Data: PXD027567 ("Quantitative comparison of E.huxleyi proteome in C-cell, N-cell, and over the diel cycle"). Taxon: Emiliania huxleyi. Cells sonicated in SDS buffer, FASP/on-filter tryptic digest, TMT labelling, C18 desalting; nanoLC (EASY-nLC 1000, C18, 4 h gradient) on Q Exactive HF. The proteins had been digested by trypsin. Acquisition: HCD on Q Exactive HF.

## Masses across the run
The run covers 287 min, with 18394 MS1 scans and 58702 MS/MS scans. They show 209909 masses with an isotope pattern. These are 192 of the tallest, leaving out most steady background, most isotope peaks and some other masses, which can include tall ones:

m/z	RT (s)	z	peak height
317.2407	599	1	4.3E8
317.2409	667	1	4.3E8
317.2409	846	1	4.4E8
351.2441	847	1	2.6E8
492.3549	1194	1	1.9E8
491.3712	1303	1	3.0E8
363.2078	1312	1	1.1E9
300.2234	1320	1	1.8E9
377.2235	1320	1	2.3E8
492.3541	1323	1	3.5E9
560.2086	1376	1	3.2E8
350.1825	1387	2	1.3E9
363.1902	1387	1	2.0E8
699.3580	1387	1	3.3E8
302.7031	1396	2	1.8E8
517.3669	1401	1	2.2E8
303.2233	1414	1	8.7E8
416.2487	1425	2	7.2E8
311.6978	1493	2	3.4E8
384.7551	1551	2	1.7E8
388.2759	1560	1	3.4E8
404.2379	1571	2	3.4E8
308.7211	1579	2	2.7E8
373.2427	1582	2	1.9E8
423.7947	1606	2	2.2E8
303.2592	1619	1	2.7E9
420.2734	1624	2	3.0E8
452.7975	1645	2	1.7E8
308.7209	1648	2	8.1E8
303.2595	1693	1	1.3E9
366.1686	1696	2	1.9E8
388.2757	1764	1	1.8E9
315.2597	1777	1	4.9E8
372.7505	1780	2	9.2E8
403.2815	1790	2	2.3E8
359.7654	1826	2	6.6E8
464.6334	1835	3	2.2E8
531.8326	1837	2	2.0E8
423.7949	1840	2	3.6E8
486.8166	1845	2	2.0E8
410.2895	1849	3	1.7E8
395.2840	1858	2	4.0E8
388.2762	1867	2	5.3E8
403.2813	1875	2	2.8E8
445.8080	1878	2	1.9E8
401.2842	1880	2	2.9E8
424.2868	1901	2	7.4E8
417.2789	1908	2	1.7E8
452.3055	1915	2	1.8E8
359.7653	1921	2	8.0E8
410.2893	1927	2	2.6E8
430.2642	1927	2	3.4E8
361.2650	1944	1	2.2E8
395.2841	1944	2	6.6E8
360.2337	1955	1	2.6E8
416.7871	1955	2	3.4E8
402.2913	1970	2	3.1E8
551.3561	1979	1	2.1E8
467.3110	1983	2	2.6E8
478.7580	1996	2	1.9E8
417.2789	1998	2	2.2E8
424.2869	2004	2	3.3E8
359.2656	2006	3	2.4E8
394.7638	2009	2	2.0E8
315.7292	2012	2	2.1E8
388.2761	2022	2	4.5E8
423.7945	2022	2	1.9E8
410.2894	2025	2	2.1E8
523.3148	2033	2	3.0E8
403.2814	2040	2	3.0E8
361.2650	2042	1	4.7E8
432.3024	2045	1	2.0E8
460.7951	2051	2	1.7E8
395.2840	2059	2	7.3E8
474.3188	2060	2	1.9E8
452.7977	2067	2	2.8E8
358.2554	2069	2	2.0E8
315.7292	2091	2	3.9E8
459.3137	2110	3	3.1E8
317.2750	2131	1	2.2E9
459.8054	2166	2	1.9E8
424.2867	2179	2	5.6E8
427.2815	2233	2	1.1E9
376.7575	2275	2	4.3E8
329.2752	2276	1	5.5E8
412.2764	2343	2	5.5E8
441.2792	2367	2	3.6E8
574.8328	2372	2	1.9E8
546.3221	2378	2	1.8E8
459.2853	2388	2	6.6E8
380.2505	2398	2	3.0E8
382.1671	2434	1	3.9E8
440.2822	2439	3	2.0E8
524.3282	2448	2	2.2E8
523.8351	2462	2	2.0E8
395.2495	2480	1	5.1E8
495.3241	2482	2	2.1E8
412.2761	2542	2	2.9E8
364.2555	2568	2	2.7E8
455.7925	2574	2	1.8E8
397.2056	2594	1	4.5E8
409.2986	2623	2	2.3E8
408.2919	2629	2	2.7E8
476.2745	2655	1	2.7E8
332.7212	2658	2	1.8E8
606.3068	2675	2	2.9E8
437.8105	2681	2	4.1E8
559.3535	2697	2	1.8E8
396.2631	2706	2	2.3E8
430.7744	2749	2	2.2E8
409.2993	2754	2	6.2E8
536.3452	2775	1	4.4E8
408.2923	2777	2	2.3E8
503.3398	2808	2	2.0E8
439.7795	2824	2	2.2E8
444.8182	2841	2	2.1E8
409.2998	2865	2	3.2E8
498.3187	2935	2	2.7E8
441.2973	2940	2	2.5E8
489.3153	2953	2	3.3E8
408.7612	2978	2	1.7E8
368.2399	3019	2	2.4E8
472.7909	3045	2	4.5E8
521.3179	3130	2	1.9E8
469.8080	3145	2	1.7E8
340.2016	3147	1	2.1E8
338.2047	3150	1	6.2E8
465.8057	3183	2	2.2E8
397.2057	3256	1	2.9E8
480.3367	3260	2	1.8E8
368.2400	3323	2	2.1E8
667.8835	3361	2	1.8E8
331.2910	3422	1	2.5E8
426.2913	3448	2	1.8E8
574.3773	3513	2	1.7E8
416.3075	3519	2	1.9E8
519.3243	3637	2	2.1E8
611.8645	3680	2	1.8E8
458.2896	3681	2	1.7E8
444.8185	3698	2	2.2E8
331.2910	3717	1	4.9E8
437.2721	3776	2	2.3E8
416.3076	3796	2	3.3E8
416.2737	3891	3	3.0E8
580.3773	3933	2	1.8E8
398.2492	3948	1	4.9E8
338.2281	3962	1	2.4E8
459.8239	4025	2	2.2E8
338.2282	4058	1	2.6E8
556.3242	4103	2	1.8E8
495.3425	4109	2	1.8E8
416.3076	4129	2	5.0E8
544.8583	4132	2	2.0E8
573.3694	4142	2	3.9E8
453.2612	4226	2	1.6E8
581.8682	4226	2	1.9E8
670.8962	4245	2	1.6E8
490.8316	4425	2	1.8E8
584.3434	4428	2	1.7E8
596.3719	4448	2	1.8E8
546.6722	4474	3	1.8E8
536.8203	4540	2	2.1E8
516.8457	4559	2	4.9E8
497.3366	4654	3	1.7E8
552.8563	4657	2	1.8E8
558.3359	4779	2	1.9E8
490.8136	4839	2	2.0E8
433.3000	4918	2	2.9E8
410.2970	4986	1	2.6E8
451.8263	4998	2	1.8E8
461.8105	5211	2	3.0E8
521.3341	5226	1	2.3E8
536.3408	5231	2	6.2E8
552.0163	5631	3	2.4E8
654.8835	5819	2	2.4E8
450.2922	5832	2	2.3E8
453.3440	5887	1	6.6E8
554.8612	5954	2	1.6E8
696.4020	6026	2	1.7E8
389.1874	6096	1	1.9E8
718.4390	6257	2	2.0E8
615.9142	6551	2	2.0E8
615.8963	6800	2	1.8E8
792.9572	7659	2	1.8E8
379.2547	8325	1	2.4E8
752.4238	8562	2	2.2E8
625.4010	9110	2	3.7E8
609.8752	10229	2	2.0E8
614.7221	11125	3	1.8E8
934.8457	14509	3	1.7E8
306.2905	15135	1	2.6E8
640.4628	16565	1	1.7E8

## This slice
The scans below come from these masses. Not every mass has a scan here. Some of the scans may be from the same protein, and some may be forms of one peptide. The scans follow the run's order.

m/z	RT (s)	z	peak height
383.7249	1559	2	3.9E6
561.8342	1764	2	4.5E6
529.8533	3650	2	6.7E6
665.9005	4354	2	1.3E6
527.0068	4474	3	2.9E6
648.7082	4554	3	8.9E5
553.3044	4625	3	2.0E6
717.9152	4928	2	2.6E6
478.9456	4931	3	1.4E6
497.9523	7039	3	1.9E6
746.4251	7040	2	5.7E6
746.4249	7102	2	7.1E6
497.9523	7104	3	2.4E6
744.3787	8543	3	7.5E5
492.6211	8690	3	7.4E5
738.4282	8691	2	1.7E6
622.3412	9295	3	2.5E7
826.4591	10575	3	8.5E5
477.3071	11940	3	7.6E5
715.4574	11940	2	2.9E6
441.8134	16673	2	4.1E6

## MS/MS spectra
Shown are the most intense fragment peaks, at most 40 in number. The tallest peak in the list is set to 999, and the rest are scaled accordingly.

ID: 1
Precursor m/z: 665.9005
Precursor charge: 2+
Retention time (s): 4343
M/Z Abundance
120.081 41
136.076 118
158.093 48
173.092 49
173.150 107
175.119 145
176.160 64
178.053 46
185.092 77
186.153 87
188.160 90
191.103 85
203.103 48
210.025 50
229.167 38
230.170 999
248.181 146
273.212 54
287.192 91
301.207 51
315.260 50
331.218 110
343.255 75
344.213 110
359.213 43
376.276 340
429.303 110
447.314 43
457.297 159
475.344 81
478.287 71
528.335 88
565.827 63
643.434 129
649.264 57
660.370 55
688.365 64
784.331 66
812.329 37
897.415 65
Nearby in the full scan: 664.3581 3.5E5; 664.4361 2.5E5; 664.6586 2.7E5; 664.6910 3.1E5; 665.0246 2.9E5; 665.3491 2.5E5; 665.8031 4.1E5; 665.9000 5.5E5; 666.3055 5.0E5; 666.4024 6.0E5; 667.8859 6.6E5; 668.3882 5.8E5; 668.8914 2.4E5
Call: [+229.1629]-GGLAC[+57.0215]PAVK[+229.1629]
Match probability: 0.99
Peak identities: intact tag 230.17; b(1) 287.19; b(2) 344.21; y(1) 376.28; a(3) 429.30; b(3) 457.30; y(2) 475.34; b(4) 528.34; y(4) 643.43; a(5) 660.37; b(5) 688.37

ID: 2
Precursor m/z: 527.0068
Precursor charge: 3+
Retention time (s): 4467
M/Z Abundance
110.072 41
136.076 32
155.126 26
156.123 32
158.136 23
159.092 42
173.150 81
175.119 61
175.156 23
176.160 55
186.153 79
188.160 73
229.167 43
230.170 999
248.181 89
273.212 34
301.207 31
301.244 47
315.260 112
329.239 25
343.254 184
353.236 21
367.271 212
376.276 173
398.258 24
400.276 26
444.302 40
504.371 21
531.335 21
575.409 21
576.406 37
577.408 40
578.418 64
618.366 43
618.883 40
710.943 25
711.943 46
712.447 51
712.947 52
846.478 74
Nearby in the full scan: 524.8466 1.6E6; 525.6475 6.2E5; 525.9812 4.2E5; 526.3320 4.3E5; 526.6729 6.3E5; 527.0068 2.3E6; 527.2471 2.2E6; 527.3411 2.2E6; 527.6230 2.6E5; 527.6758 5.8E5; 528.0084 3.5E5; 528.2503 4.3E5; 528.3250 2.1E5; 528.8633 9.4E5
Call: [+229.1629]-LTSSIDK[+229.1629]K[+229.1629]
Match probability: 0.99
Peak identities: intact tag 230.17; a(1) 315.26; b(1) 343.25; y(2)²⁺ 367.27; y(1) 376.28; b(2) 444.30; b(3) 531.34; b(4) 618.37; y(7)²⁺ 618.88; b(6) 846.48

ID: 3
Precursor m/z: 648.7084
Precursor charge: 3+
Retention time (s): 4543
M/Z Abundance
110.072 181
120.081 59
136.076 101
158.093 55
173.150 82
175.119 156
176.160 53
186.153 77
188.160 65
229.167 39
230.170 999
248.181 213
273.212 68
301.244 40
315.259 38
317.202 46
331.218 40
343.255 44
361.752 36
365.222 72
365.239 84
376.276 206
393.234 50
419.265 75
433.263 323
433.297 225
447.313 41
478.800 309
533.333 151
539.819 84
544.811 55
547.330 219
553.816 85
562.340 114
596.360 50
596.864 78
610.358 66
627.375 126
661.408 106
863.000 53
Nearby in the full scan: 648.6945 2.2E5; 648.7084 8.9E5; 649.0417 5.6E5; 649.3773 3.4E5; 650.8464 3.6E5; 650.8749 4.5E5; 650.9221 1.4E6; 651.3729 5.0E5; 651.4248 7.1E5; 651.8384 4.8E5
Call: [+229.1629]-YK[+229.1629]DM[+15.9949]GTIVEGK[+229.1629]
Match probability: 0.90
Peak identities: Y immonium 136.08; intact tag 230.17; a(1) 365.24; y(1) 376.28; b(1) 393.23; b(3)²⁺ 433.26; y(2) 433.30; y(3) 562.34; p-CH4SO³⁺ 627.38; y(4) 661.41

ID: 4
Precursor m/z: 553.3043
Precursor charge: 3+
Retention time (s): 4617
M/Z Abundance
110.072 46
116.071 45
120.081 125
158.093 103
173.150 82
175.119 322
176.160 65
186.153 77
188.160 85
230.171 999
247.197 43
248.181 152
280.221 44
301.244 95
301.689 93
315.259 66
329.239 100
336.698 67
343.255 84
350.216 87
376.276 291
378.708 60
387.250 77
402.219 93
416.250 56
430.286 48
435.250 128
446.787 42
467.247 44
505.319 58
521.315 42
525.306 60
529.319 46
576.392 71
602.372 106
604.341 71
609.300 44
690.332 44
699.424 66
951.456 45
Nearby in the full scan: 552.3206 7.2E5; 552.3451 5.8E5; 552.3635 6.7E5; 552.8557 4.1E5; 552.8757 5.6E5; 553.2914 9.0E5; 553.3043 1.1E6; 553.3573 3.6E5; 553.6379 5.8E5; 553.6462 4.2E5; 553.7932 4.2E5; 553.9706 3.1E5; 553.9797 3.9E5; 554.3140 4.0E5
Call: [+229.1629]-K[+229.1629]GEFETGFER
Match probability: 0.90
Peak identities: F immonium 120.08; y(1)-NH3 158.09; y(1) 175.12; intact tag 230.17; b(3)²⁺ 387.25; b(5)²⁺ 525.31; b(7)²⁺ 604.34; y(5) 609.30

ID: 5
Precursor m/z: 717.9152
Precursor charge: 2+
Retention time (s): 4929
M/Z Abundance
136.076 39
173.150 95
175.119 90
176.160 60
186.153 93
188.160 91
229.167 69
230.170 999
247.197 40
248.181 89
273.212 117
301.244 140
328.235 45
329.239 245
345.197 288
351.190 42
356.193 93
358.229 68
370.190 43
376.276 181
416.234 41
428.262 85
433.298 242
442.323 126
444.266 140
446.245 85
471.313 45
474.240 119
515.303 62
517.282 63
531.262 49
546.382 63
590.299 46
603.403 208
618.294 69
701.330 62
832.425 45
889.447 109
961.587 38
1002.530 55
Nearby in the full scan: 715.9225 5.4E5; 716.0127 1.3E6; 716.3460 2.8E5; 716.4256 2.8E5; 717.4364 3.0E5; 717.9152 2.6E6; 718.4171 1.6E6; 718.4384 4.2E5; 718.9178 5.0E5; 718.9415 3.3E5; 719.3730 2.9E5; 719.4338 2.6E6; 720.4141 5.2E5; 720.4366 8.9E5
Call: [+229.1629]-DEGSTIGIGK[+229.1629]
Match probability: 0.99
Peak identities: intact tag 230.17; b(1) 345.20; y(1) 376.28; y(2) 433.30; a(2) 446.25; b(2) 474.24; b(3) 531.26; y(3) 546.38; a(4) 590.30; y(4) 603.40; b(4) 618.29; b(5)-H2O 701.33; b(6) 832.43; b(7) 889.45; y(8) 961.59; b(8) 1002.53

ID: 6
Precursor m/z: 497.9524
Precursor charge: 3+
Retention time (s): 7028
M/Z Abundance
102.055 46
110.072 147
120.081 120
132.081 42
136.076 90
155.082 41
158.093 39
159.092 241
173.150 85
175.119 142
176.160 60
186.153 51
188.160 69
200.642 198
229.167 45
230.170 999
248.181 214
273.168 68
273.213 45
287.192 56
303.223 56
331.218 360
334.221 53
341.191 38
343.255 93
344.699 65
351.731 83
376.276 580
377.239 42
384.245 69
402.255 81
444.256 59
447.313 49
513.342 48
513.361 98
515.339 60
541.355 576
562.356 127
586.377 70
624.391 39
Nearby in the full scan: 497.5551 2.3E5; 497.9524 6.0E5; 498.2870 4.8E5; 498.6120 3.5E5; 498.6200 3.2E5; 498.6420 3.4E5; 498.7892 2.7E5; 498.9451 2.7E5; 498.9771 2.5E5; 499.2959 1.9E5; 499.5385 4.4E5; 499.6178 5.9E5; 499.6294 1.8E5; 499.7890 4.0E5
Call: [+229.1629]-TPLM[+15.9949]AGNWK[+229.1629]
Match probability: 0.99
Peak identities: W immonium 159.09; intact tag 230.17; y(2)-NH3²⁺ 273.17; a(1) 303.22; b(1) 331.22; y(1) 376.28; a(3) 513.36; b(3) 541.36; y(2) 562.36; b(4)-CH4SO 624.39

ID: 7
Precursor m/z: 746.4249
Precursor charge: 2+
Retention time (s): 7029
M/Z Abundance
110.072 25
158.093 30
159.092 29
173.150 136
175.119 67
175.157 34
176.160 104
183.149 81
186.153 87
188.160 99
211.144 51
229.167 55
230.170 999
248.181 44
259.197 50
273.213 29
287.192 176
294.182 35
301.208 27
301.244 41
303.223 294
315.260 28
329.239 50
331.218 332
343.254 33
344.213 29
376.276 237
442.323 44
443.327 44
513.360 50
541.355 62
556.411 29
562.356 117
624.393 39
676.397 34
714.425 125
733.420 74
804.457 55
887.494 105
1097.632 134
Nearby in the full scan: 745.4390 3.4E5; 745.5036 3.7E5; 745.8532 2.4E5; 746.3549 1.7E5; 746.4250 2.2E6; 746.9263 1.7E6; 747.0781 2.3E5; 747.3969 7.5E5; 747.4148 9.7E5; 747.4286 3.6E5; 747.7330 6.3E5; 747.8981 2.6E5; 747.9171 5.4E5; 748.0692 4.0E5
The same neutral mass as scan 6, in a different charge state and at about the same time. Shared peaks include that scan's b(1), b(3), y(1) and y(2).
Call: [+229.1629]-TPLM[+15.9949]AGNWK[+229.1629]
Match probability: 0.99
Peak identities: W immonium 159.09; intact tag 230.17; a(1) 303.22; b(1) 331.22; y(1) 376.28; a(3) 513.36; b(3) 541.36; y(2) 562.36; b(4)-CH4SO 624.39; y(3) 676.40; p-CH4SO²⁺ 714.43; y(4) 733.42; y(5) 804.46; y(6)-CH4SO 887.49; y(8)-CH4SO 1097.63

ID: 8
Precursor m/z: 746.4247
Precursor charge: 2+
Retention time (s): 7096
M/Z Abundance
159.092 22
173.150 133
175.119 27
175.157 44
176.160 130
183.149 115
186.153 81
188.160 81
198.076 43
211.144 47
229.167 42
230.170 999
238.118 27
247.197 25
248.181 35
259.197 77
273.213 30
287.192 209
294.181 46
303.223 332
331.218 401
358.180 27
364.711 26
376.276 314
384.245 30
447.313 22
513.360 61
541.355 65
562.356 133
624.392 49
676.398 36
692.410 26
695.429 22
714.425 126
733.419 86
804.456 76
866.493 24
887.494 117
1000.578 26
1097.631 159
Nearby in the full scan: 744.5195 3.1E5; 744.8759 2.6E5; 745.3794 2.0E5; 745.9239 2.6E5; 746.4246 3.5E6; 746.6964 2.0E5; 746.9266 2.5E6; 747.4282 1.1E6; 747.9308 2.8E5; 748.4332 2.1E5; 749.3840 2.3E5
Same precursor as scan 7. The peaks in common include scan 7's b(1), b(3), y(1), y(2), y(3), y(4) and y(5).
Call: [+229.1629]-TPLM[+15.9949]AGNWK[+229.1629]
Match probability: 0.99
Peak identities: W immonium 159.09; intact tag 230.17; a(1) 303.22; b(1) 331.22; int(PLM[+15.9949]) 358.18; y(1) 376.28; a(3) 513.36; b(3) 541.36; y(2) 562.36; b(4)-CH4SO 624.39; y(3) 676.40; b(5)-CH4SO 695.43; p-CH4SO²⁺ 714.43; y(4) 733.42; y(5) 804.46; b(7)-CH4SO 866.49; y(6)-CH4SO 887.49; y(7)-CH4SO 1000.58; y(8)-CH4SO 1097.63

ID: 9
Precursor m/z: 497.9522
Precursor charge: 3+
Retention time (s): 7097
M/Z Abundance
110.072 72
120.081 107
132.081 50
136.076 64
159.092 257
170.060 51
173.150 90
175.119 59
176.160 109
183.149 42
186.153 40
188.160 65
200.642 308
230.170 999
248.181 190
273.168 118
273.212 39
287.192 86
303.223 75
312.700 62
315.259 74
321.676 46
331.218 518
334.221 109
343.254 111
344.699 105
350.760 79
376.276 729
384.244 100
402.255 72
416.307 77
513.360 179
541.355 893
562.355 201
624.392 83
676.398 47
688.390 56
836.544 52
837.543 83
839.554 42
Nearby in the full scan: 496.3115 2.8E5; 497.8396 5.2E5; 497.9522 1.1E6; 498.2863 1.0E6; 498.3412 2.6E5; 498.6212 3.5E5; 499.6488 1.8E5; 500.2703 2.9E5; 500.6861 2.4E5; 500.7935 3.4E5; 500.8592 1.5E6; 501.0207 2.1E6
The same neutral mass as scan 8, at another charge and at about the same time. Shared peaks include that scan's b(1), b(3), y(1), y(2) and y(3).
Call: [+229.1629]-TPLM[+15.9949]AGNWK[+229.1629]
Match probability: 0.99
Peak identities: W immonium 159.09; intact tag 230.17; y(2)-NH3²⁺ 273.17; a(1) 303.22; b(1) 331.22; y(1) 376.28; a(3) 513.36; b(3) 541.36; y(2) 562.36; b(4)-CH4SO 624.39; y(3) 676.40; b(4) 688.39

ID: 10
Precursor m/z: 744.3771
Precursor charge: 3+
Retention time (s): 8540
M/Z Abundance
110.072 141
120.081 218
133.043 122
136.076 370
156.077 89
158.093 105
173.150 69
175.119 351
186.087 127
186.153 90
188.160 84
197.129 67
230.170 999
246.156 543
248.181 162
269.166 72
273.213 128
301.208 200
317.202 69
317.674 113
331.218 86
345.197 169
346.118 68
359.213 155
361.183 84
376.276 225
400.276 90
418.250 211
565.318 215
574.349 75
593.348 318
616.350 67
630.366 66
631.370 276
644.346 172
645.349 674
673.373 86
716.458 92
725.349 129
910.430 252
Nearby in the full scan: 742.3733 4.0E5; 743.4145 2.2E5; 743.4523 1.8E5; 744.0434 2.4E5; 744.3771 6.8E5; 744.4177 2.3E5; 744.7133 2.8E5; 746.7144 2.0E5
Call: [+229.1629]-STFC[+57.0215]GQILYQTNQVDAR as its M+1 isotope
Match probability: 0.98
Peak identities: F immonium 120.08; C(cam) immonium 133.04; Y immonium 136.08; y(1)-NH3 158.09; y(1) 175.12; intact tag 230.17; y(2) 246.16; b(1) 317.20; int(C[+57.0215]GQ) 346.12; y(3) 361.18; b(2) 418.25; b(3) 565.32; b(4) 725.35; b(6) 910.43

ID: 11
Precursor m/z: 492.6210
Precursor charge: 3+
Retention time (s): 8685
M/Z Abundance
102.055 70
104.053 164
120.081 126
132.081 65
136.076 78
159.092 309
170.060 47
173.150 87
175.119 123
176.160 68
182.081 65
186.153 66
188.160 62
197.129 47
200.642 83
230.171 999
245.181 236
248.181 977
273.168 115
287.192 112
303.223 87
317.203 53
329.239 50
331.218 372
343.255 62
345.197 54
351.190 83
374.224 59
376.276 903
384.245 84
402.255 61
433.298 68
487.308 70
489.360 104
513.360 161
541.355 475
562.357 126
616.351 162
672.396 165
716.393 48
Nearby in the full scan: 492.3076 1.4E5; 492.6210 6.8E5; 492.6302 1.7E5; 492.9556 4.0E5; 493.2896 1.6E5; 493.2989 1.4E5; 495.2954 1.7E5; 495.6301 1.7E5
Compared with scan 9, this peptide measures about 15.99 Da lighter. The peaks in common include scan 9's b(1), b(3), y(1) and y(2). Shifted by that mass: that scan's b(4) to 672.40.
Call: [+229.1629]-TPLMAGNWK[+229.1629]
Match probability: 0.99
Peak identities: M immonium 104.05; W immonium 159.09; intact tag 230.17; y(2)-NH3²⁺ 273.17; a(1) 303.22; b(1) 331.22; y(1) 376.28; a(3) 513.36; b(3) 541.36; y(2) 562.36; b(4) 672.40; y(4)-NH3 716.39

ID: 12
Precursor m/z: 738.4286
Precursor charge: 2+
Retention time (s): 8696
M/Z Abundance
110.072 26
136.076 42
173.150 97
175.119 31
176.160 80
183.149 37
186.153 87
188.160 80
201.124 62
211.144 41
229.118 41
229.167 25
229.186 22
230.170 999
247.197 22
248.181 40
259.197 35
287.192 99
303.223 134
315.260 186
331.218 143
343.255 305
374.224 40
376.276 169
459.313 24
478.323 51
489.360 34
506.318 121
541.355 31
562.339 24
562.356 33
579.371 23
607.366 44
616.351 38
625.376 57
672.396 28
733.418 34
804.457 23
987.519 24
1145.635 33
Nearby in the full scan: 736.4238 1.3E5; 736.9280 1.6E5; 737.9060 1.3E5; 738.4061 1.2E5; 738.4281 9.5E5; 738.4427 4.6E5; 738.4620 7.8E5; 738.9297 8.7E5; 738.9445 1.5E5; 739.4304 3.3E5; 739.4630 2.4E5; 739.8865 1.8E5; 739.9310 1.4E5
Same neutral mass as scan 11, in a different charge state and at about the same time. The peaks in common include that scan's b(1), b(3), b(4), y(1) and y(2).
Call: [+229.1629]-TPLMAGNWK[+229.1629]
Match probability: 0.99
Peak identities: intact tag 230.17; a(1) 303.22; b(1) 331.22; y(1) 376.28; b(3) 541.36; y(2) 562.36; b(4) 672.40; y(4) 733.42; y(5) 804.46; y(8) 1145.64

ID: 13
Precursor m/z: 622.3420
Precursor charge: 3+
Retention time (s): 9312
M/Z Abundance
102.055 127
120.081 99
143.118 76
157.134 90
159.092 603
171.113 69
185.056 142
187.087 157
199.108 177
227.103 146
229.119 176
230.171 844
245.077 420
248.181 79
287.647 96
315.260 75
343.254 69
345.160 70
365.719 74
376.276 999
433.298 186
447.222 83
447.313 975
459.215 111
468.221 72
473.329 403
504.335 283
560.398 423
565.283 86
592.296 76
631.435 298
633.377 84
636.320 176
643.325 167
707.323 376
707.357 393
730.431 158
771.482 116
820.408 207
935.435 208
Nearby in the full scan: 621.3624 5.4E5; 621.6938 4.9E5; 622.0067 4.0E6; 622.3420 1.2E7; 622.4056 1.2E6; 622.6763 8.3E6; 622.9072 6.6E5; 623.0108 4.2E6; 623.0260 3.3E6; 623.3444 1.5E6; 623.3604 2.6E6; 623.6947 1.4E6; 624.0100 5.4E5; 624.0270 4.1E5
Call: [+229.1629]-M[+15.9949]NTDLDEAVALAK[+229.1629]
Match probability: 0.99
Peak identities: E immonium 102.06; intact tag 230.17; y(1) 376.28; y(2) 447.31; y(3) 560.40; b(3) 592.30; y(4) 631.44; b(4)-CH4SO 643.33; b(4) 707.32; b(5) 820.41; b(6) 935.44
Likely interfering peptide: [+229.1629]-DGYAAWAAVPEAGK[+229.1629] (3+, m/z 622.01): y(2) 433.30; y(3) 504.34; b(3) 565.28; y(4) 633.38; b(4) 636.32; b(5) 707.36; y(5) 730.43

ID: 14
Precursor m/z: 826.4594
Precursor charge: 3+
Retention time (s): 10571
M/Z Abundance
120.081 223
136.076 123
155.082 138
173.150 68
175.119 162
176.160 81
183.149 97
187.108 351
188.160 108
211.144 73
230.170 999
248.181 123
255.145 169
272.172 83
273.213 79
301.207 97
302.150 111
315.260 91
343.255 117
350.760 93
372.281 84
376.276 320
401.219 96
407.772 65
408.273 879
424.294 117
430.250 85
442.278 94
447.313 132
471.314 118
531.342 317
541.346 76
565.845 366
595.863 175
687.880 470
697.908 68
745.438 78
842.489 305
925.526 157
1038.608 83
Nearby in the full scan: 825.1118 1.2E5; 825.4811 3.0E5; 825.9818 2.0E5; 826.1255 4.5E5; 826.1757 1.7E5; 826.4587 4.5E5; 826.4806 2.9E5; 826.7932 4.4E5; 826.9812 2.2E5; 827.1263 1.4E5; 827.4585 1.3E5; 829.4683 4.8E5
Call: [+229.1629]-LK[+229.1629]DISDEDIM[+15.9949]PGFVVAPR as its M+1 isotope
Match probability: 0.99
Peak identities: F immonium 120.08; int(PG) 155.08; y(1) 175.12; intact tag 230.17; y(2)-NH3 255.15; y(2) 272.17; int(PGF) 302.15; a(1) 315.26; b(1) 343.26; b(2)²⁺ 350.76; int(PGFV) 401.22; b(3)²⁺ 408.27; y(4) 442.28; y(5) 541.35; b(6)²⁺ 565.85; b(8)²⁺ 687.88; y(7) 745.44; y(8) 842.49; y(9)-CH4SO 925.53; y(10)-CH4SO 1038.61

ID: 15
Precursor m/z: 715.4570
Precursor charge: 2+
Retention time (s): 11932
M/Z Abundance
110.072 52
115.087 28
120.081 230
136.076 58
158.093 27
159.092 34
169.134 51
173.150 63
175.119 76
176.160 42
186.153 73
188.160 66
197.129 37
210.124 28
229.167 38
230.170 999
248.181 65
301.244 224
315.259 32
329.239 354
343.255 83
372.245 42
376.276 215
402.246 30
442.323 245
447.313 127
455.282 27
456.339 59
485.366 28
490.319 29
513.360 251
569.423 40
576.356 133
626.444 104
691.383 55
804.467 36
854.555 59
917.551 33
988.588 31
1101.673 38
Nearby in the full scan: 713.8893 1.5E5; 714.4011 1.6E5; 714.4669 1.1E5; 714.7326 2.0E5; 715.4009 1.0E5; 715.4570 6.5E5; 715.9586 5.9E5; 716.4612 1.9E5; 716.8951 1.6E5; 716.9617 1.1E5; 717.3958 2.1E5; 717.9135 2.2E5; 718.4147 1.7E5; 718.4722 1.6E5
Call: [+229.1629]-VLALLDEAK[+229.1629]
Match probability: 0.99
Peak identities: intact tag 230.17; a(1) 301.24; b(1) 329.24; y(1) 376.28; b(2) 442.32; y(2) 447.31; a(3) 485.37; b(3) 513.36; y(3) 576.36; b(4) 626.44; y(4) 691.38; y(5) 804.47; b(6) 854.56; y(6) 917.55; y(7) 988.59; y(8) 1101.67

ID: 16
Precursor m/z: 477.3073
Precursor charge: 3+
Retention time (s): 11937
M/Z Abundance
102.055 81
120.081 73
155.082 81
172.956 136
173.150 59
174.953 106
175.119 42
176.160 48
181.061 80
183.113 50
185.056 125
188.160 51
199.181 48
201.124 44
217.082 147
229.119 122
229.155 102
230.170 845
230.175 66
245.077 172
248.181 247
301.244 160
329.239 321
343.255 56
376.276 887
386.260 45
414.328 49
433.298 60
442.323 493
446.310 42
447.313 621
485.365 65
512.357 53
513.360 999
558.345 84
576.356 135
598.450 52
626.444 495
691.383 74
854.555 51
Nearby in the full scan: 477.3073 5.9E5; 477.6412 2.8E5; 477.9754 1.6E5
Same neutral mass as scan 15, in a different charge state and at about the same time. The peaks in common include scan 15's b(2), b(3), b(4), b(6), y(1), y(2), y(3) and y(4).
Call: [+229.1629]-VLALLDEAK[+229.1629]
Match probability: 0.99
Peak identities: E immonium 102.06; int(LD-CO) 201.12; int(DE-CO) 217.08; int(LD) 229.12; intact tag 230.17; int(DE) 245.08; a(1) 301.24; b(1) 329.24; y(1) 376.28; a(2) 414.33; b(2) 442.32; y(2) 447.31; a(3) 485.37; b(3) 513.36; y(3)-H2O 558.35; y(3) 576.36; a(4) 598.45; b(4) 626.44; y(4) 691.38; b(6) 854.56

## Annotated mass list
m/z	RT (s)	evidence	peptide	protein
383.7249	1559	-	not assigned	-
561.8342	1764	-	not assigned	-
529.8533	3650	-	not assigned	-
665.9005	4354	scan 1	[+229.1629]-GGLAC[+57.0215]PAVK[+229.1629]	Eukaryotic peptide chain release factor GTP-binding subunit (R1C392)
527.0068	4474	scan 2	[+229.1629]-LTSSIDK[+229.1629]K[+229.1629]	Eukaryotic peptide chain release factor GTP-binding subunit (R1C392)
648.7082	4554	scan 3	[+229.1629]-YK[+229.1629]DM[+15.9949]GTIVEGK[+229.1629]	Eukaryotic peptide chain release factor GTP-binding subunit (R1C392)
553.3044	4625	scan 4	[+229.1629]-K[+229.1629]GEFETGFER	Eukaryotic peptide chain release factor GTP-binding subunit (R1C392)
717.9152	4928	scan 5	[+229.1629]-DEGSTIGIGK[+229.1629]	Eukaryotic peptide chain release factor GTP-binding subunit (R1C392)
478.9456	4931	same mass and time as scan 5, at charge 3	[+229.1629]-DEGSTIGIGK[+229.1629]	Eukaryotic peptide chain release factor GTP-binding subunit (R1C392)
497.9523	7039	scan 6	[+229.1629]-TPLM[+15.9949]AGNWK[+229.1629]	TIM
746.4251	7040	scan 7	[+229.1629]-TPLM[+15.9949]AGNWK[+229.1629]	TIM
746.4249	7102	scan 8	[+229.1629]-TPLM[+15.9949]AGNWK[+229.1629]	TIM
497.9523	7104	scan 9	[+229.1629]-TPLM[+15.9949]AGNWK[+229.1629]	TIM
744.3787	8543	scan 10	[+229.1629]-STFC[+57.0215]GQILYQTNQVDAR as its M+1 isotope	Eukaryotic peptide chain release factor GTP-binding subunit (R1C392)
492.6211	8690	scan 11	[+229.1629]-TPLMAGNWK[+229.1629]	TIM
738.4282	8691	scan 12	[+229.1629]-TPLMAGNWK[+229.1629]	TIM
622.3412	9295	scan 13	[+229.1629]-M[+15.9949]NTDLDEAVALAK[+229.1629]	TIM
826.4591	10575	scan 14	[+229.1629]-LK[+229.1629]DISDEDIM[+15.9949]PGFVVAPR as its M+1 isotope	Eukaryotic peptide chain release factor GTP-binding subunit (R1C392)
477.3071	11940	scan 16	[+229.1629]-VLALLDEAK[+229.1629]	Eukaryotic peptide chain release factor GTP-binding subunit (R1C392)
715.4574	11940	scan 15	[+229.1629]-VLALLDEAK[+229.1629]	Eukaryotic peptide chain release factor GTP-binding subunit (R1C392)
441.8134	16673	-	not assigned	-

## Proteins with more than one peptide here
- Scans 1, 2, 3, 4, 5, 10, 14, 15 and 16: 8 peptides of Eukaryotic peptide chain release factor GTP-binding subunit (EMIHUDRAFT_419452, R1C392). These scans cover residues 71-87, 170-179, 296-306, 350-376, 416-423 and 469-487 of its 487 residues.
- Scans 6, 7, 8, 9, 11, 12 and 13: 2 peptides of Triosephosphate isomerase (TIM, R1CNI7). These scans cover residues 4-25 of its 253 residues.